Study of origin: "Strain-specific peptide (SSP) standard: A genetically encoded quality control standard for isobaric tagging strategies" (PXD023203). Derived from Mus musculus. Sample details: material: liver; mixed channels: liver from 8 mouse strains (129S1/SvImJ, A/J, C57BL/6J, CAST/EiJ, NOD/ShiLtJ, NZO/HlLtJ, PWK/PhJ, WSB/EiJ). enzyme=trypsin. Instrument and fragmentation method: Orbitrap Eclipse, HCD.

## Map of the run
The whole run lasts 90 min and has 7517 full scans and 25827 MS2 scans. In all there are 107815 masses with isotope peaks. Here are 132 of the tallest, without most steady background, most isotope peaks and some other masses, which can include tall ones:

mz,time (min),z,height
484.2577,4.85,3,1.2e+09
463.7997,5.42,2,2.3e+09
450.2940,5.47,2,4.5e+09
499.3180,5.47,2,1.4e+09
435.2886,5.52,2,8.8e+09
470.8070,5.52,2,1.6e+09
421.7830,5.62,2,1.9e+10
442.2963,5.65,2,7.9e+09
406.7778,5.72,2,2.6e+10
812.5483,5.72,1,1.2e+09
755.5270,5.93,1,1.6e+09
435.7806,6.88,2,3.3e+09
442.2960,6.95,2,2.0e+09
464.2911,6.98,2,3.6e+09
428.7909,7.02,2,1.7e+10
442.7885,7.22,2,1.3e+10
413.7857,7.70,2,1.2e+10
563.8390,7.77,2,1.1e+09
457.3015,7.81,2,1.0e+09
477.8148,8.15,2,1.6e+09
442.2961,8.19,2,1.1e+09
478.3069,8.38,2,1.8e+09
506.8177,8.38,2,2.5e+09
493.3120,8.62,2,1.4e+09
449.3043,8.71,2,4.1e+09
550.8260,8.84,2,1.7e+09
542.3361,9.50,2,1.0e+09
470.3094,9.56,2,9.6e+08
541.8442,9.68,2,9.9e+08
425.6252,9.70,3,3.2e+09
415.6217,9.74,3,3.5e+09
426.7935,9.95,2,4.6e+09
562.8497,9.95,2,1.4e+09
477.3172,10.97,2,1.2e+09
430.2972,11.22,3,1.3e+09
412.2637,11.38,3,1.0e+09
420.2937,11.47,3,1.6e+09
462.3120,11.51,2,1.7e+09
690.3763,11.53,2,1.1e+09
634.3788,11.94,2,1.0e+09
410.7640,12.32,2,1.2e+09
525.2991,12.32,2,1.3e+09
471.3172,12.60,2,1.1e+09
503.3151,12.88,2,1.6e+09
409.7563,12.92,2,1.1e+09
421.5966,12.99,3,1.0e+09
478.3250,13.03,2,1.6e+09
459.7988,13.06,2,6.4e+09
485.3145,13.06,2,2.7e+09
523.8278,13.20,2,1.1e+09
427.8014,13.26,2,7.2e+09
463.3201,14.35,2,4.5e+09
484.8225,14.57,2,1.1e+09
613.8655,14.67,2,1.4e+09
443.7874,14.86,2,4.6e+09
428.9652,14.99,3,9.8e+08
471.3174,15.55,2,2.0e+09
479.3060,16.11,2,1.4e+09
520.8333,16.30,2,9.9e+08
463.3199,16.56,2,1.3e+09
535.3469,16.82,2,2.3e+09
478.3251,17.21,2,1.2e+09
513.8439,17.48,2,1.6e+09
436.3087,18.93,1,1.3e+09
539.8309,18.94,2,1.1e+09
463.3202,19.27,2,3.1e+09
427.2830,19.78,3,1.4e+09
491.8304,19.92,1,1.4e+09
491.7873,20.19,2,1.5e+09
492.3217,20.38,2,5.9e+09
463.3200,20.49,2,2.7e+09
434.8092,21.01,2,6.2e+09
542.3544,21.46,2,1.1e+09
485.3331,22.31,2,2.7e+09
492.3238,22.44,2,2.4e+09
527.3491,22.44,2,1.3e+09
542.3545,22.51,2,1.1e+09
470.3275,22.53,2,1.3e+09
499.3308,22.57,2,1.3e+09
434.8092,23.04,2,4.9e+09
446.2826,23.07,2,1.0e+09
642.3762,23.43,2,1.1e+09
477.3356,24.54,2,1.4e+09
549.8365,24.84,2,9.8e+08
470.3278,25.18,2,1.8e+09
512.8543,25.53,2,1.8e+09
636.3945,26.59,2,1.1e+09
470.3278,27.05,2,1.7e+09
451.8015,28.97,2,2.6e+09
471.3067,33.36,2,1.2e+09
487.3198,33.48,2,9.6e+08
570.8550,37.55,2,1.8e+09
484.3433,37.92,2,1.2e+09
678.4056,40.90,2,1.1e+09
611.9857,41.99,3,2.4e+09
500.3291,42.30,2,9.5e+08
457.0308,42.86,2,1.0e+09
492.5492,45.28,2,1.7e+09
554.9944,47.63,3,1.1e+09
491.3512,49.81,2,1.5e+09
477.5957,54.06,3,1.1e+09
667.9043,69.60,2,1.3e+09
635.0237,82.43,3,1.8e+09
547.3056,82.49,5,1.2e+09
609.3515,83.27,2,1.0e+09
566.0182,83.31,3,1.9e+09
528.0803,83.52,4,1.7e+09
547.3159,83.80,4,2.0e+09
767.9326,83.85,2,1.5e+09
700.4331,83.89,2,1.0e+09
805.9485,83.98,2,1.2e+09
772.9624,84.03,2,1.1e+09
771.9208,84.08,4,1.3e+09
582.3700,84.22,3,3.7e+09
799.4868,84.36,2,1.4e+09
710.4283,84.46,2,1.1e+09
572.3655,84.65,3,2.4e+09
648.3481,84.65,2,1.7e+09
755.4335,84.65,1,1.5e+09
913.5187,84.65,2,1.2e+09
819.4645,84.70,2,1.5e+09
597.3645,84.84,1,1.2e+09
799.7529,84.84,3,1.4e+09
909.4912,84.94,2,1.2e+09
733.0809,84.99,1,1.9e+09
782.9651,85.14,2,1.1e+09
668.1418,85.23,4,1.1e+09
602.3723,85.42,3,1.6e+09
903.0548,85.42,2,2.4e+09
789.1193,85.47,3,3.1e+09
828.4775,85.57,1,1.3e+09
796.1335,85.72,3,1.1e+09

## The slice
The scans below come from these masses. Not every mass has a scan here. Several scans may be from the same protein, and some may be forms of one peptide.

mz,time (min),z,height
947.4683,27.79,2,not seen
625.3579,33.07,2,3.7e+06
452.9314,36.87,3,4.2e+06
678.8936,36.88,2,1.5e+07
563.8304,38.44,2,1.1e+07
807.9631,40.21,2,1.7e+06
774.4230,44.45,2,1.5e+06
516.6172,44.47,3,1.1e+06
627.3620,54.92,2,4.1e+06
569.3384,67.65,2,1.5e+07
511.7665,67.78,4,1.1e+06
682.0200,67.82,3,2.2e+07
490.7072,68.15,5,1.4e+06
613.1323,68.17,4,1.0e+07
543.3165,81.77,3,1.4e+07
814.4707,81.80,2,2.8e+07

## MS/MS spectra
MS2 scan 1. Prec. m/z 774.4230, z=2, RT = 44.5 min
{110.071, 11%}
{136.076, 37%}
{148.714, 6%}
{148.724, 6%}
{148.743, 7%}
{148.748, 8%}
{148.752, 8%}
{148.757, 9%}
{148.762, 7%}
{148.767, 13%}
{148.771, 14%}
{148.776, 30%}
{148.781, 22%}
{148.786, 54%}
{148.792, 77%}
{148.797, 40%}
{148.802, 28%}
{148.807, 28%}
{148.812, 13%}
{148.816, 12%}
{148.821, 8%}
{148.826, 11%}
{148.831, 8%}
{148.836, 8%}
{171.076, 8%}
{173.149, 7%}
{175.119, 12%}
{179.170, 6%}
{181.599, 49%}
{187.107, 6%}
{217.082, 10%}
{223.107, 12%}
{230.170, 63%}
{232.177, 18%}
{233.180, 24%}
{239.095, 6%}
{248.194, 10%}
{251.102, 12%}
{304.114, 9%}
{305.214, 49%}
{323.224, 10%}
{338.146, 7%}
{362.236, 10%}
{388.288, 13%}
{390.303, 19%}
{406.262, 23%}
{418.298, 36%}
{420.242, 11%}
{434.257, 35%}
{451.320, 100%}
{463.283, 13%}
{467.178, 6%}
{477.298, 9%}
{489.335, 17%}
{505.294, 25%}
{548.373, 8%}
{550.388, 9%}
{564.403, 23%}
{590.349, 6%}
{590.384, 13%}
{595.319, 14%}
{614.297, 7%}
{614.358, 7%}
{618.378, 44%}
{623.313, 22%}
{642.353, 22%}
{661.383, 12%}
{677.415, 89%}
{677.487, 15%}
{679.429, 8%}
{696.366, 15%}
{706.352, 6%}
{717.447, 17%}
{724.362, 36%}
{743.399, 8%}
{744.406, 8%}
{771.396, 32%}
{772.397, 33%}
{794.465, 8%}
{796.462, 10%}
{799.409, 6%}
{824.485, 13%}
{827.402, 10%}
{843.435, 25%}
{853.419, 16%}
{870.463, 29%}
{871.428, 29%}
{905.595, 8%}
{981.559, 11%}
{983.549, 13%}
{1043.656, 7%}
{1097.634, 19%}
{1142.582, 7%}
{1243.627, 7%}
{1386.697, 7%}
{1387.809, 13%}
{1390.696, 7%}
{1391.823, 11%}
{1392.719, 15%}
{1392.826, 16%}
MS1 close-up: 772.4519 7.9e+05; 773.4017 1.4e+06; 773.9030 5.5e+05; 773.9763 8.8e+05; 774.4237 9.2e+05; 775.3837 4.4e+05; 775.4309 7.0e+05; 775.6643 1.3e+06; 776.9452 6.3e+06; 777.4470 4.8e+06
Assignments:
  451.320 y1
  677.415 y3
  305.214 intact tag
  724.362 b4
  871.428 b5
  843.435 a5
  406.262 b1
  623.313 b3
  853.419 b5-H2O
  696.366 a4
  595.319 a3
  824.485 y4
  463.283 b2
  1142.582 y7
  706.352 b4-H2O
Matches: {"[TMTpro]-TGC[Carbamidomethyl]TFPEK[TMTpro]": "98%"}

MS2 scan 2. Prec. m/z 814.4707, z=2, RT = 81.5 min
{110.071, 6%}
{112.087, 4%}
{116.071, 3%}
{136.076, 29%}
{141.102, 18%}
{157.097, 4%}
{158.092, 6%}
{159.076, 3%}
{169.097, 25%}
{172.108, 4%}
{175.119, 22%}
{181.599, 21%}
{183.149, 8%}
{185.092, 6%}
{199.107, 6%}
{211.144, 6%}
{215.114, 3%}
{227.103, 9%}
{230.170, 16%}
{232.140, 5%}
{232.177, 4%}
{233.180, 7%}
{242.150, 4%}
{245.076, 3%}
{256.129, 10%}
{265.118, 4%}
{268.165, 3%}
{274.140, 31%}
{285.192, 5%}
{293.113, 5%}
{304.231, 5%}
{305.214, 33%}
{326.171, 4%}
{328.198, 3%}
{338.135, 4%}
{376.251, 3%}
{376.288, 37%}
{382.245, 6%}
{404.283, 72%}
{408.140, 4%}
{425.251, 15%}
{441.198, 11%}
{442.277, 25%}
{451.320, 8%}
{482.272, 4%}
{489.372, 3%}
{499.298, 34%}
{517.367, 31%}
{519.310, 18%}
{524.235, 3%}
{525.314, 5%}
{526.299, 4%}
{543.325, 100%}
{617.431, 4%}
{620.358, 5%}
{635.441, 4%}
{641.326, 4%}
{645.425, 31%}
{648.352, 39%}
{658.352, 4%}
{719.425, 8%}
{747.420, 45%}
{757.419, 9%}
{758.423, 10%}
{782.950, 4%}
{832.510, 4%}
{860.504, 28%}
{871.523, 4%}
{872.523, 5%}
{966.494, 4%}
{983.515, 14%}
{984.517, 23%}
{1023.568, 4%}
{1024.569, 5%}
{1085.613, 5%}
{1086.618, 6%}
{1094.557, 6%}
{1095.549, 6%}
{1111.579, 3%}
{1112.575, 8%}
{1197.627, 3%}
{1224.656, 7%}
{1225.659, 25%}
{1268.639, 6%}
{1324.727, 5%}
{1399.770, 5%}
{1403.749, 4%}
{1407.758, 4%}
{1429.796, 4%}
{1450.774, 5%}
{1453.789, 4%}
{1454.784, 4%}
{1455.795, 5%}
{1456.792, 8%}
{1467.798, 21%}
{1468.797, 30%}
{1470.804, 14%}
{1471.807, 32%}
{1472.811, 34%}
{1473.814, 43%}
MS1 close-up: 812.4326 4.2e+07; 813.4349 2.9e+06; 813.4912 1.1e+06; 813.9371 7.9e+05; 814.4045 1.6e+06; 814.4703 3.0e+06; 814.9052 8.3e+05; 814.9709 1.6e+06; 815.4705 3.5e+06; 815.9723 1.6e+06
Assignments:
  543.325 y5
  404.283 b1
  376.288 a1
  305.214 intact tag
  517.367 b2
  645.425 b3
  442.277 y4
  175.119 y1
  425.251 y4-NH3
  983.515 y9
  441.198 int. PEVD
  757.419 y7
  1224.656 y11
  1086.618 b7 isotope
  158.092 y1-NH3
  1094.557 y10-NH3
  232.140 y2
  525.314 y5-H2O
  1085.613 b7
  658.352 y6
  526.299 y5-NH3
  326.171 int. PEV
  617.431 a3
  641.326 y6-NH3
  966.494 y9-NH3
  112.087 immonium R-NH3
  871.523 b5
  268.165 int. PLG
  1111.579 y10
  489.372 a2
  215.114 y2-NH3
  328.198 y3-NH3
Matches: {"[TMTpro]-VIQPEVDTPLGR": "99%"}

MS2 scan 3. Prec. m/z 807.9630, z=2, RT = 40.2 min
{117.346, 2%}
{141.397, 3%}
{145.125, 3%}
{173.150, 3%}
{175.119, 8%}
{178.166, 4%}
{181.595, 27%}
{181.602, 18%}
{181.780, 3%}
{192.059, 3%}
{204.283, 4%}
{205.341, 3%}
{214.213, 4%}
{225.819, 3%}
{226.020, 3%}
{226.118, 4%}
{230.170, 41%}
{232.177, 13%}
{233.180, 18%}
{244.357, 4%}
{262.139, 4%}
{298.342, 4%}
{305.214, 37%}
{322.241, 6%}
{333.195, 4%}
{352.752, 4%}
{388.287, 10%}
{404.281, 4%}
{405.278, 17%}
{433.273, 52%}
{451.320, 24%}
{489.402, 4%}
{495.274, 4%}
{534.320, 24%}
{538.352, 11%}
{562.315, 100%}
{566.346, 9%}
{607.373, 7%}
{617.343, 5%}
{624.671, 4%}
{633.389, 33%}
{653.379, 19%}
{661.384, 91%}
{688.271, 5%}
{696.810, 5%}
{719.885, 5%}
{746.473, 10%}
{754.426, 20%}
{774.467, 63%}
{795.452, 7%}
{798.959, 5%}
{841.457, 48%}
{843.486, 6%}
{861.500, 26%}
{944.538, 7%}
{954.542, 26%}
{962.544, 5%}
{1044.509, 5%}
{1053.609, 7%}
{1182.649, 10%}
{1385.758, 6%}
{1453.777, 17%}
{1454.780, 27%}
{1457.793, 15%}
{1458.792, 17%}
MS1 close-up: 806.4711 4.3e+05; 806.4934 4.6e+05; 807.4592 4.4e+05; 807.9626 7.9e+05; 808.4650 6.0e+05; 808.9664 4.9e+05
Assignments:
  661.384 b3
  774.467 b4
  841.457 y5
  305.214 intact tag
  633.389 a3
  954.542 y6
  861.500 b5
  534.320 y7 2+
  451.320 y1
  754.426 y4
  653.379 y3
  538.352 y2
  746.473 a4
  944.538 b6-H2O
  843.486 b5-H2O
  798.959 precursor-H2O 2+
  962.544 b6
Matches: {"[TMTpro]-DQLLSTDSK[TMTpro]": "60%", "[TMTpro]-DQLLSDTSK[TMTpro]": "10%"}
These differ by one swap of neighbours.

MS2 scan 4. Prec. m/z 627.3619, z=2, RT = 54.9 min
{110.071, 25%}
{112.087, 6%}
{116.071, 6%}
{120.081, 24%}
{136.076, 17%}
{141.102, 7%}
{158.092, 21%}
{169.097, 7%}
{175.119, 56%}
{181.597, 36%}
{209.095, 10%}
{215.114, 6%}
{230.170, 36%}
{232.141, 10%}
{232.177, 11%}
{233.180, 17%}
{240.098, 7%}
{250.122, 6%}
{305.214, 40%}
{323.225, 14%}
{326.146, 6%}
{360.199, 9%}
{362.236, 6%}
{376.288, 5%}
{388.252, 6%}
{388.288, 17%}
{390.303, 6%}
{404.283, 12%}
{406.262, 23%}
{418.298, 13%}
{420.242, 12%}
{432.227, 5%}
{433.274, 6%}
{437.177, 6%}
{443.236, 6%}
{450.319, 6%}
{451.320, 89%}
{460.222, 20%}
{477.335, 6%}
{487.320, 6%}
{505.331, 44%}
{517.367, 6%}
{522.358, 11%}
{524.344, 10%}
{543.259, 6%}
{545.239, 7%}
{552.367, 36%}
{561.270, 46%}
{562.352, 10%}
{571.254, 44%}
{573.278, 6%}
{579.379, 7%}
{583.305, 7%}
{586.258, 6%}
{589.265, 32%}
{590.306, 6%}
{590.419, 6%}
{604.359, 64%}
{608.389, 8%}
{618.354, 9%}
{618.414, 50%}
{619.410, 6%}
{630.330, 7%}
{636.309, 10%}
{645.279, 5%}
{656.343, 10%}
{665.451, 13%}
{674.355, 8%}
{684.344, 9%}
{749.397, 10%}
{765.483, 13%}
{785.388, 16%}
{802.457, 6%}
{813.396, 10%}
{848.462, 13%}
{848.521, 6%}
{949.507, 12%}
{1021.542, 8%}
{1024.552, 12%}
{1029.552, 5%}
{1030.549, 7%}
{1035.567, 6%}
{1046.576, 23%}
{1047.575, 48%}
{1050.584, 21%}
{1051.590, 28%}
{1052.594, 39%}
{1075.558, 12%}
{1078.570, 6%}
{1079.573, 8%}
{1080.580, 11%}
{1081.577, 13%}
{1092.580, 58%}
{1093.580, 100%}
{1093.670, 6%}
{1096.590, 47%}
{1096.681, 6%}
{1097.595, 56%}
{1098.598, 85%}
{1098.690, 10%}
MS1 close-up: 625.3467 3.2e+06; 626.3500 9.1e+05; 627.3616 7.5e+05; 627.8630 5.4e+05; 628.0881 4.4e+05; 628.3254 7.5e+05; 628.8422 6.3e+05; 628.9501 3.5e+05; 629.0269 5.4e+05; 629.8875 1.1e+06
Assignments:
  175.119 y1
  618.414 b3
  505.331 b2
  305.214 intact tag
  120.081 immonium F
  406.262 b1
  158.092 y1-NH3
  765.483 b4
  848.462 y7
  636.309 y5
  232.141 y2
  749.397 y6
  360.199 y3
  618.354 precursor-H2O 2+
  590.419 a3
  112.087 immonium R-NH3
  215.114 y2-NH3
  477.335 a2
  487.320 b2-H2O
Matches: {"[TMTpro]-TVIFT[Formyl]QGR": "90%"}

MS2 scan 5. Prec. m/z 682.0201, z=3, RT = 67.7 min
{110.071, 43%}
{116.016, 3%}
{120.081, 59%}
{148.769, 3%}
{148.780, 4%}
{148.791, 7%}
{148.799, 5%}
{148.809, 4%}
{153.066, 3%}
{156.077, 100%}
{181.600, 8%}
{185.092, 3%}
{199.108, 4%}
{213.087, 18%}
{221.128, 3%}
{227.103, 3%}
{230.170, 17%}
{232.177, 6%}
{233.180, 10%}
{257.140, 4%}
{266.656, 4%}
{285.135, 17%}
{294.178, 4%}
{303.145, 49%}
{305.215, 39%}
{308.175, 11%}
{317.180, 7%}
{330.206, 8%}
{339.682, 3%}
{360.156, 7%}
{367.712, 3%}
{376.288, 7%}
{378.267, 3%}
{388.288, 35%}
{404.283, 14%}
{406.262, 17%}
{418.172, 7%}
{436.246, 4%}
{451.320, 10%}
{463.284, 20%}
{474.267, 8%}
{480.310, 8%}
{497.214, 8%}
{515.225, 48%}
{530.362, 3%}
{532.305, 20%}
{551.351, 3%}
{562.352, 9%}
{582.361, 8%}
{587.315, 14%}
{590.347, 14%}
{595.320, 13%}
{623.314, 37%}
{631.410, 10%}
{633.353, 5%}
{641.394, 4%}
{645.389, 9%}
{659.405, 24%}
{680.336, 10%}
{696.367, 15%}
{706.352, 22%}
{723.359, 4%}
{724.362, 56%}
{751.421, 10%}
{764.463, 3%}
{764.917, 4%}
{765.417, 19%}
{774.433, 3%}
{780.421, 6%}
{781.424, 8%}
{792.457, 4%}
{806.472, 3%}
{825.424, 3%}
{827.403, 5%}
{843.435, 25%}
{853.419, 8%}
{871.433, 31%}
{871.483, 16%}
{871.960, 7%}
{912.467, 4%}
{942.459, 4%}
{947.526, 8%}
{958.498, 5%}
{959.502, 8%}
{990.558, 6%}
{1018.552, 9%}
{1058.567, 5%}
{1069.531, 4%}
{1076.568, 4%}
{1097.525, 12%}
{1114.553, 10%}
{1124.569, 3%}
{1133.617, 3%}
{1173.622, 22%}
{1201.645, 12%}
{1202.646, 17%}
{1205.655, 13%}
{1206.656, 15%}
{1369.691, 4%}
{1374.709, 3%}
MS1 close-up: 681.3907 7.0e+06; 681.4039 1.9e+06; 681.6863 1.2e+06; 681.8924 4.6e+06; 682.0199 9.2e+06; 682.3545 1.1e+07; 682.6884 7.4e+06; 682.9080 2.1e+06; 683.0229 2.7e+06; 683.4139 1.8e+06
Compared with scan 1, the neutral mass is about 496.21 Da heavier. The peaks in common include scan 1's b1, b2, b3, b4 and b5. Moved by the same mass: scan 1's y1 to 947.526 (y5 here), y3 to 1173.622 (y7 here).
Assignments:
  156.077 y1
  120.081 immonium F
  724.362 b4
  303.145 y2
  515.225 y4
  110.071 immonium H
  305.215 intact tag
  623.314 b3
  871.433 b5
  843.435 a5
  659.405 int. PEK[TMTpro]
  1173.622 y7
  706.352 b4-H2O
  463.284 b2
  765.417 b8 2+
  213.087 int. PD
  406.262 b1
  285.135 y2-H2O
  871.483 int. PEK[TMTpro]PD
  696.367 a4
  587.315 y7 2+
  595.320 a3
  1097.525 b7
  1018.552 int. PEK[TMTpro]PDF
  562.352 int. EK[TMTpro]
  645.389 int. K[TMTpro]PD
  853.419 b5-H2O
  474.267 y5 2+
  497.214 y4-H2O
  947.526 y5
  360.156 int. PDF
  418.172 y3
  1058.567 y6-H2O
  1069.531 a7
  641.394 int. PEK[TMTpro]-H2O
  792.457 int. K[TMTpro]PDF
  199.108 int. PE-CO
  1076.568 y6
  378.267 a1
  774.433 int. EK[TMTpro]PD
  185.092 int. PD-CO
  530.362 int. K[TMTpro]P
  227.103 int. PE
  806.472 int. FPEK[TMTpro]
Matches: {"[TMTpro]-TGC[Carbamidomethyl]TFPEK[TMTpro]PDFH": "99%"}

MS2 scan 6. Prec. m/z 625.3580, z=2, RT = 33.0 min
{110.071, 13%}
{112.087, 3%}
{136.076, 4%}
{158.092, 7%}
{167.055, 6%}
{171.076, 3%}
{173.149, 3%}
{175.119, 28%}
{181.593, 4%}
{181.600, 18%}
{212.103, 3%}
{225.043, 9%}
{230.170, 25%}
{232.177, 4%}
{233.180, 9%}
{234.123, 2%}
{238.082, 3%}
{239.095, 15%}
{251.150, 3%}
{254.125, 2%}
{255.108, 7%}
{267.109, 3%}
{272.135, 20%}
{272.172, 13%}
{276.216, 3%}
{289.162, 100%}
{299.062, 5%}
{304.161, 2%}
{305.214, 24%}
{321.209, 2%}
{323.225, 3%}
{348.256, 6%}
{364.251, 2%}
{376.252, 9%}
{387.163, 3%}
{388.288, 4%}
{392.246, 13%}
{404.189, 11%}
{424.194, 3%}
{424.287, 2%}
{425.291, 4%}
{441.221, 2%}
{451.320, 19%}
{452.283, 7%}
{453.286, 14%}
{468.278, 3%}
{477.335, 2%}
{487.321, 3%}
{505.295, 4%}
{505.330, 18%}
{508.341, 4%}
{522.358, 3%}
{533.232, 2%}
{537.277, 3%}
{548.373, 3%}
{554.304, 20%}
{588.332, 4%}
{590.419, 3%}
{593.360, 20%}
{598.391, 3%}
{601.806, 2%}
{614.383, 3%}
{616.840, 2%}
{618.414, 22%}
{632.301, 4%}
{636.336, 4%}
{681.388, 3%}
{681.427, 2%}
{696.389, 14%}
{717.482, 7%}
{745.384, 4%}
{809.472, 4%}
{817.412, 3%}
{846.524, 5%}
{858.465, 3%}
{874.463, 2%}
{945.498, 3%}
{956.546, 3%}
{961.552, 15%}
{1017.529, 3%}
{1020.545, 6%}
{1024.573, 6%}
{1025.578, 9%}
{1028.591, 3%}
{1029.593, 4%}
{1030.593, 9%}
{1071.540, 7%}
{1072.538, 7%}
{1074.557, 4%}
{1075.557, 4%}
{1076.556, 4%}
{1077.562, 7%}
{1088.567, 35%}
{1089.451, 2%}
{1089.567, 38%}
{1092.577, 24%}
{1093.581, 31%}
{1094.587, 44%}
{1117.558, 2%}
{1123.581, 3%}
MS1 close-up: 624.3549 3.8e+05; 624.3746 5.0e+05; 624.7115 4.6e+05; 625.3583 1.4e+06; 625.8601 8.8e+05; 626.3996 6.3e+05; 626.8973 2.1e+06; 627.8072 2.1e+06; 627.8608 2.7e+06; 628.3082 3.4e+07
Assignments:
  289.162 y2
  175.119 y1
  305.214 intact tag
  618.414 b3
  272.135 y2-NH3
  505.330 b2
  961.552 b6
  392.246 b1
  404.189 y3
  717.482 b4
  158.092 y1-NH3
  846.524 b5
  745.384 y6
  632.301 y5
  112.087 immonium R-NH3
  858.465 y7
  487.321 b2-H2O
  387.163 y3-NH3
  590.419 a3
  533.232 y4
  364.251 a1
  616.840 precursor-NH3 2+
  477.335 a2
Matches: {"[TMTpro]-SIIVEDNR": "99%"}

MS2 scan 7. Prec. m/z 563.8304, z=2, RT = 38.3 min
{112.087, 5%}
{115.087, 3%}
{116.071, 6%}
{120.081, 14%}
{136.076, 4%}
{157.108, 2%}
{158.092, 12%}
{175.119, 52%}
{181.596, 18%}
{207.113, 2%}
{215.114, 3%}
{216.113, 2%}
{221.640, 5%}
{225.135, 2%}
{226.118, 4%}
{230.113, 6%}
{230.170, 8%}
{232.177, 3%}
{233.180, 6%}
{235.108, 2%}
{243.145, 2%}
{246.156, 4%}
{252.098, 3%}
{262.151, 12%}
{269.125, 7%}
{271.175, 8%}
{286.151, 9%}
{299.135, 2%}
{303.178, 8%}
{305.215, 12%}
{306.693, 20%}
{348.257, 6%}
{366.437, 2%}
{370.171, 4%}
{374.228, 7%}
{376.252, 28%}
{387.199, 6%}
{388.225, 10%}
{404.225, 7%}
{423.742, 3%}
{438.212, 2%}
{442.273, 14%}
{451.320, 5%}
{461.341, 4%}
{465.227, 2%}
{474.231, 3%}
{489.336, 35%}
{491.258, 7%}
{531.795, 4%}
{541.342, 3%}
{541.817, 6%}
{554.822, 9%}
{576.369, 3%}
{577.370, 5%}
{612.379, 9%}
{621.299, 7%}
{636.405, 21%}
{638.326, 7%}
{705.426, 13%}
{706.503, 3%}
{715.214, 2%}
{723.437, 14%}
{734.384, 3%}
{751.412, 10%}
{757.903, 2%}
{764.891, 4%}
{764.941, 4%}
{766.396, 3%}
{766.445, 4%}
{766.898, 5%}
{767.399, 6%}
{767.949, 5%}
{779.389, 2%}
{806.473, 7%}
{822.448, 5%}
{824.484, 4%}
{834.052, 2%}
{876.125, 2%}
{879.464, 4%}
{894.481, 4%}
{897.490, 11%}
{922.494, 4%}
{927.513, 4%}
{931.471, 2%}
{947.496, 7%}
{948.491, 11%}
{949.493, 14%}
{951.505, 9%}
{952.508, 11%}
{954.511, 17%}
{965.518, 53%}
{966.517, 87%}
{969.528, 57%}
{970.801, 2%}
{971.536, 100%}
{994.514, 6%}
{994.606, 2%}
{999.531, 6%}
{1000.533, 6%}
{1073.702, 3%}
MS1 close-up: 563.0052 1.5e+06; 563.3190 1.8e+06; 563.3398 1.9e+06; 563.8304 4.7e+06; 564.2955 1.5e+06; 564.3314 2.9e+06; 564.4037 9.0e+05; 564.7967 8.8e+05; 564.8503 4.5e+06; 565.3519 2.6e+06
Assignments:
  175.119 y1
  489.336 b2
  376.252 b1
  636.405 b3
  120.081 immonium F
  723.437 b4
  705.426 b4-H2O
  158.092 y1-NH3
  305.215 intact tag
  751.412 y6
  286.151 y2-NH3
  554.822 precursor-H2O 2+
  303.178 y2
  806.473 b5-H2O
  404.225 y3
  621.299 y5-NH3
  491.258 y4
  638.326 y5
  387.199 y3-NH3
  348.257 a1
  112.087 immonium R-NH3
  461.341 a2
  824.484 b5
  474.231 y4-NH3
  734.384 y6-NH3
  157.108 y1-H2O
Matches: {"[TMTpro]-AIFSTQR": "99%"}

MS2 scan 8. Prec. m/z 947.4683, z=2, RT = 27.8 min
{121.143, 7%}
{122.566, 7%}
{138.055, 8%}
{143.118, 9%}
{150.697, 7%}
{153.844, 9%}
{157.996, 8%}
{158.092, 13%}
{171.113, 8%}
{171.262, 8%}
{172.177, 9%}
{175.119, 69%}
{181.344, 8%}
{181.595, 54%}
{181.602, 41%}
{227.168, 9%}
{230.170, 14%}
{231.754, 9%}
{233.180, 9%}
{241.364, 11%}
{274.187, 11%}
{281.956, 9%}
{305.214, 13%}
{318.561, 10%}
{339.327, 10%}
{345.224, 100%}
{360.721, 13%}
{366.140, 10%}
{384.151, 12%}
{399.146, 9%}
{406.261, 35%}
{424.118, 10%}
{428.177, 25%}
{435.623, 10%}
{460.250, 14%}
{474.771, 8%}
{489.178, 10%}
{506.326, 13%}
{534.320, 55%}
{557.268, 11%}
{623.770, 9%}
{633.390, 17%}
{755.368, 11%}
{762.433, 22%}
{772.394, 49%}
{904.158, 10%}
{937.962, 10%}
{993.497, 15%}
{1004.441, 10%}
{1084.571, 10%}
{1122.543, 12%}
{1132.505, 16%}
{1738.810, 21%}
Assignments:
  345.224 y3
  175.119 y1
  534.320 b2
  772.394 y7
  406.261 b1
  428.177 int. PTND
  762.433 b4
  633.390 b3
  1132.505 y10
  993.497 b6
  460.250 y4
  158.092 y1-NH3
  305.214 intact tag
  506.326 a2
  1122.543 b7
  274.187 y2
  557.268 y5-NH3
  755.368 y7-NH3
  1004.441 y9
  143.118 int. AV-CO
  171.113 int. AV
Matches: {"[TMTpro]-TQVEQCEPTNDAVR": "99%"}

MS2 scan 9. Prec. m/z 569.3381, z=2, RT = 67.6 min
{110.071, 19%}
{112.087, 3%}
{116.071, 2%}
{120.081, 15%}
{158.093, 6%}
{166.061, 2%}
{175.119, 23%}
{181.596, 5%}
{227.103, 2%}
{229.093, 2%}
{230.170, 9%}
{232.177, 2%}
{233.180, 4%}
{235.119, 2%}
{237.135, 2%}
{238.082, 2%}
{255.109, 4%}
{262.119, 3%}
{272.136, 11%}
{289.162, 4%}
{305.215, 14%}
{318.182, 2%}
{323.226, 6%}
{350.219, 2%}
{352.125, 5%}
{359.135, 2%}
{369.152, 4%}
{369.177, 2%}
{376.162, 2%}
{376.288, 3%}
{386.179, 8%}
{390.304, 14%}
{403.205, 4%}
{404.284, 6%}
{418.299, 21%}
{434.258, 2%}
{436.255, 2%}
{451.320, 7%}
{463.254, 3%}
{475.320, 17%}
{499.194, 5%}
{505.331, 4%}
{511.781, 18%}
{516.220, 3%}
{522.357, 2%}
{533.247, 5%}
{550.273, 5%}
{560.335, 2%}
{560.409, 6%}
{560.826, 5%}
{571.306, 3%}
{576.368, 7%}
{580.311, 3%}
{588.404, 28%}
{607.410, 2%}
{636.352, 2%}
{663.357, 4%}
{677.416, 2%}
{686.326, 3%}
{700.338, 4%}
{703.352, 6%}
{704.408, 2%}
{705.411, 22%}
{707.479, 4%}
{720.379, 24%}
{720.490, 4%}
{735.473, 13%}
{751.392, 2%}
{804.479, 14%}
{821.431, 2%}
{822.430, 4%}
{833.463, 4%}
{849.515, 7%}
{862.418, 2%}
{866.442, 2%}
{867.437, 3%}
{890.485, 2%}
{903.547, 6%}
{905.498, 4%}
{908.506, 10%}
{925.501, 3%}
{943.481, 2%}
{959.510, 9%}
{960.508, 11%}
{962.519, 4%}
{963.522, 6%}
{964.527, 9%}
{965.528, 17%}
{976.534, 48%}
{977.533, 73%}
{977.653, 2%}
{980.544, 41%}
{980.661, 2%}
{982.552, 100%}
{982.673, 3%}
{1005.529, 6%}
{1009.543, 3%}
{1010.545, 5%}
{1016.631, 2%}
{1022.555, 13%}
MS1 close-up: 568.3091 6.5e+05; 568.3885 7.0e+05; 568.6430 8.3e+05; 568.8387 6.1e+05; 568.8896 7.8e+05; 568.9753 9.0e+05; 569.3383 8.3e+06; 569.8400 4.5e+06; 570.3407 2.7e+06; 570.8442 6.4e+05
Assignments:
  588.404 b3
  720.379 y6
  175.119 y1
  418.299 b1
  475.320 b2
  120.081 immonium F
  390.304 a1
  305.215 intact tag
  735.473 b4
  272.136 y2-NH3
  386.179 y3-NH3
  849.515 b5
  560.409 a3
  158.093 y1-NH3
  703.352 y6-NH3
  560.826 precursor-NH3 2+
  550.273 y4
  533.247 y4-NH3
  403.205 y3
  289.162 y2
  663.357 y5
  707.479 a4
  112.087 immonium R-NH3
  560.335 precursor-H2O 2+
  376.162 int. FNN
  318.182 int. GLF
Matches: {"[TMTpro]-IGLFNNR": "99%"}

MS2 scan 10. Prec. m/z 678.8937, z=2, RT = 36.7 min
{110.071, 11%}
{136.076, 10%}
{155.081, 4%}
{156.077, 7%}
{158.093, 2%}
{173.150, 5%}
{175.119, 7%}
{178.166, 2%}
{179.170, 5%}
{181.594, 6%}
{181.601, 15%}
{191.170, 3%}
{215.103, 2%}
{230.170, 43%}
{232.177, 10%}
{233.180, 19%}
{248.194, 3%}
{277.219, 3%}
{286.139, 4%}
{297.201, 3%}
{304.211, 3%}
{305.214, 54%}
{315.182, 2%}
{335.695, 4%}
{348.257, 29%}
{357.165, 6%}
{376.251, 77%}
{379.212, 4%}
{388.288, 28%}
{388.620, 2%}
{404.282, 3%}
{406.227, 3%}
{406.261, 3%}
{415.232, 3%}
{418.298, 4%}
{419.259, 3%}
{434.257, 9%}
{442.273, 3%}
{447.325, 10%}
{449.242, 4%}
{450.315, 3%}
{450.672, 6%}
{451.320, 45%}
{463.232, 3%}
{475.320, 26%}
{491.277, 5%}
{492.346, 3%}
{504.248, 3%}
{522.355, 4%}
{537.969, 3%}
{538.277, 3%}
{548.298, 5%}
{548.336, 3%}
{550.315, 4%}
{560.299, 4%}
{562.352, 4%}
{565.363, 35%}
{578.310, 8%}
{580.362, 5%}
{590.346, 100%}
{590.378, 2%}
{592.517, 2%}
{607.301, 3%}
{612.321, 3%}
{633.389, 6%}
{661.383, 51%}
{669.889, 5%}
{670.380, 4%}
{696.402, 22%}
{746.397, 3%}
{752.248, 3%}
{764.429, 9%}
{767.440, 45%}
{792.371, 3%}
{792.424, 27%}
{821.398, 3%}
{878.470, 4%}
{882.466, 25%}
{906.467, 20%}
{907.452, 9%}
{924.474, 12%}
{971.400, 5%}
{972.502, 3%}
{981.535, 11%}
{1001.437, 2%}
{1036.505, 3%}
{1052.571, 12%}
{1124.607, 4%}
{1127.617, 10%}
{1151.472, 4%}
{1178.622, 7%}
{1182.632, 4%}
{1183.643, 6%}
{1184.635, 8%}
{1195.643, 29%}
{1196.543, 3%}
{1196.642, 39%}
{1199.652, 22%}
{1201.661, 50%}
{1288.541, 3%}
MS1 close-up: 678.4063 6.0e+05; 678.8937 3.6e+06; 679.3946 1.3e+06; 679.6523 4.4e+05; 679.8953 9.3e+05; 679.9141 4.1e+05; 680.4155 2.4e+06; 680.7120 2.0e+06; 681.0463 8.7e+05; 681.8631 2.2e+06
Assignments:
  590.346 b3
  376.251 b1
  305.214 intact tag
  661.383 b4
  451.320 y1
  767.440 y4
  565.363 y2
  348.257 a1
  792.424 b5
  475.320 b2
  882.466 y5
  696.402 y3
  906.467 b6
  981.535 y6
  447.325 a2
  764.429 a5
  633.389 a4
  669.889 precursor-H2O 2+
  286.139 int. VDA
  670.380 precursor-NH3 2+
  562.352 a3
  878.470 a6
  548.336 y2-NH3
  215.103 int. VD
Matches: {"[TMTpro]-AVDAMNK[TMTpro]": "99%"}

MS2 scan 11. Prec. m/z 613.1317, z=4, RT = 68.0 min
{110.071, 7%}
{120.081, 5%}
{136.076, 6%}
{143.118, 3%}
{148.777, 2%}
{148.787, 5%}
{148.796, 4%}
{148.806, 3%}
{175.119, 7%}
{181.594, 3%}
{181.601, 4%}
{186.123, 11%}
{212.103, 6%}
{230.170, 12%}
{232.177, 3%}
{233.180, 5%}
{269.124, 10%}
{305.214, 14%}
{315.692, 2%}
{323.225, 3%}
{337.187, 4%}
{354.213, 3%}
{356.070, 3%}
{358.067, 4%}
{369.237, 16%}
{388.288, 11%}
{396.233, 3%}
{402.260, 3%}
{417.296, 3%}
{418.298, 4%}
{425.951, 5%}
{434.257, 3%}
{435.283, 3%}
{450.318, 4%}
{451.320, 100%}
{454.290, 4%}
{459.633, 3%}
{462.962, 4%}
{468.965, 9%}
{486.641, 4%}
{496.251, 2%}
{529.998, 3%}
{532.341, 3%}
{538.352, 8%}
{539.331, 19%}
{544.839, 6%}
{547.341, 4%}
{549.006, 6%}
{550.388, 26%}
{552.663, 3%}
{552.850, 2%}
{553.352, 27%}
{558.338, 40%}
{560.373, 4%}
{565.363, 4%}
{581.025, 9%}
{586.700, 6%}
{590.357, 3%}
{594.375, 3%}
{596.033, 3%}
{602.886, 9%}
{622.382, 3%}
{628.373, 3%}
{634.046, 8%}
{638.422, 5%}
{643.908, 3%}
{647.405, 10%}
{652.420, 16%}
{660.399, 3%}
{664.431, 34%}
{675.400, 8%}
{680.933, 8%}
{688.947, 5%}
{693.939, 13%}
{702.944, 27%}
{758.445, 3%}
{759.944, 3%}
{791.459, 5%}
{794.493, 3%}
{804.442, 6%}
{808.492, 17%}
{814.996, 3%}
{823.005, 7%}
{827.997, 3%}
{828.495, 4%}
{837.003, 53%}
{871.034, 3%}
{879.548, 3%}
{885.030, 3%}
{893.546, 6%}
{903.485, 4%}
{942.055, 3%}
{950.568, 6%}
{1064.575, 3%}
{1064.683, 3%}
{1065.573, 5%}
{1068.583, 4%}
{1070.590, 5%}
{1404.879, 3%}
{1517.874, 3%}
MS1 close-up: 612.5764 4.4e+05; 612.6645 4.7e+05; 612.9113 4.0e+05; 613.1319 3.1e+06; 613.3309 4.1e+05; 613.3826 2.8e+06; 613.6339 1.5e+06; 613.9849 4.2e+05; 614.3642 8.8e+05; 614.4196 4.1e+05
Assignments:
  451.320 y1
  837.003 b10 2+
  558.338 b10 3+
  664.431 y3
  553.352 b4 2+
  702.944 b7 2+
  550.388 y2
  539.331 b9 3+
  808.492 b9 2+
  652.420 b6 2+
  369.237 b4 3+
  305.214 intact tag
  693.939 b7-H2O 2+
  647.405 y3-NH3
  269.124 int. PNG
  468.965 b7 3+
  602.886 b5 2+
  634.046 b12 3+
  950.568 b12 2+
  212.103 int. PN
  544.839 b4-NH3 2+
  893.546 b11 2+
  828.495 b10-NH3 2+
  596.033 b11 3+
  942.055 b12-NH3 2+
  402.260 b5 3+
  1404.879 b7
  435.283 b6 3+
  885.030 b11-NH3 2+
  594.375 b5-NH3 2+
  827.997 b10-H2O 2+
  643.908 b6-NH3 2+
  496.251 int. PNGLN
Matches: {"[TMTpro]-RK[TMTpro]PDVVTPNGLNVK[TMTpro]": "99%"}

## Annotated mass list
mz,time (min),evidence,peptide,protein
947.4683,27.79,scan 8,[TMTpro]-TQVEQCEPTNDAVR,Gys2
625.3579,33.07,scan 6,[TMTpro]-SIIVEDNR,Timm21
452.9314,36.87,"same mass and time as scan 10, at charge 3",[TMTpro]-AVDAMNK[TMTpro],Gys2
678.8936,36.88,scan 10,[TMTpro]-AVDAMNK[TMTpro],Gys2
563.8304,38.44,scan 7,[TMTpro]-AIFSTQR,Gys2
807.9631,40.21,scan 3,[TMTpro]-DQLLSTDSK[TMTpro] (uncertain),-
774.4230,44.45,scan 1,[TMTpro]-TGC[Carbamidomethyl]TFPEK[TMTpro],Adk
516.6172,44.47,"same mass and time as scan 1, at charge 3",[TMTpro]-TGC[Carbamidomethyl]TFPEK[TMTpro],Adk
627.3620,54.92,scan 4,[TMTpro]-TVIFT[Formyl]QGR,Adk
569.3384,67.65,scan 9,[TMTpro]-IGLFNNR,Gys2
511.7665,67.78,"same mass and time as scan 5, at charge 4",[TMTpro]-TGC[Carbamidomethyl]TFPEK[TMTpro]PDFH,Adk
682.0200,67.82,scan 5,[TMTpro]-TGC[Carbamidomethyl]TFPEK[TMTpro]PDFH,Adk
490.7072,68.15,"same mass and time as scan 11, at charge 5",[TMTpro]-RK[TMTpro]PDVVTPNGLNVK[TMTpro],Gys2
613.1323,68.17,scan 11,[TMTpro]-RK[TMTpro]PDVVTPNGLNVK[TMTpro],Gys2
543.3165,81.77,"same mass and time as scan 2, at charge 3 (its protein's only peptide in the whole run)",[TMTpro]-VIQPEVDTPLGR,Ces3b (rests on one peptide)
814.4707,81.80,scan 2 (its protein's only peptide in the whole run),[TMTpro]-VIQPEVDTPLGR,Ces3b (rests on one peptide)

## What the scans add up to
- Scans 1, 4 and 5: 3 peptides of Adenosine kinase (Adk, P55264). These scans cover residues 277-284 and 350-361 of its 361 residues.
- Scans 7, 8, 9, 10 and 11: 5 peptides of Glycogen [starch] synthase, liver (Gys2, Q8VCB3). These scans cover residues 76-89, 91-97, 272-285, 431-437 and 463-469 of its 704 residues.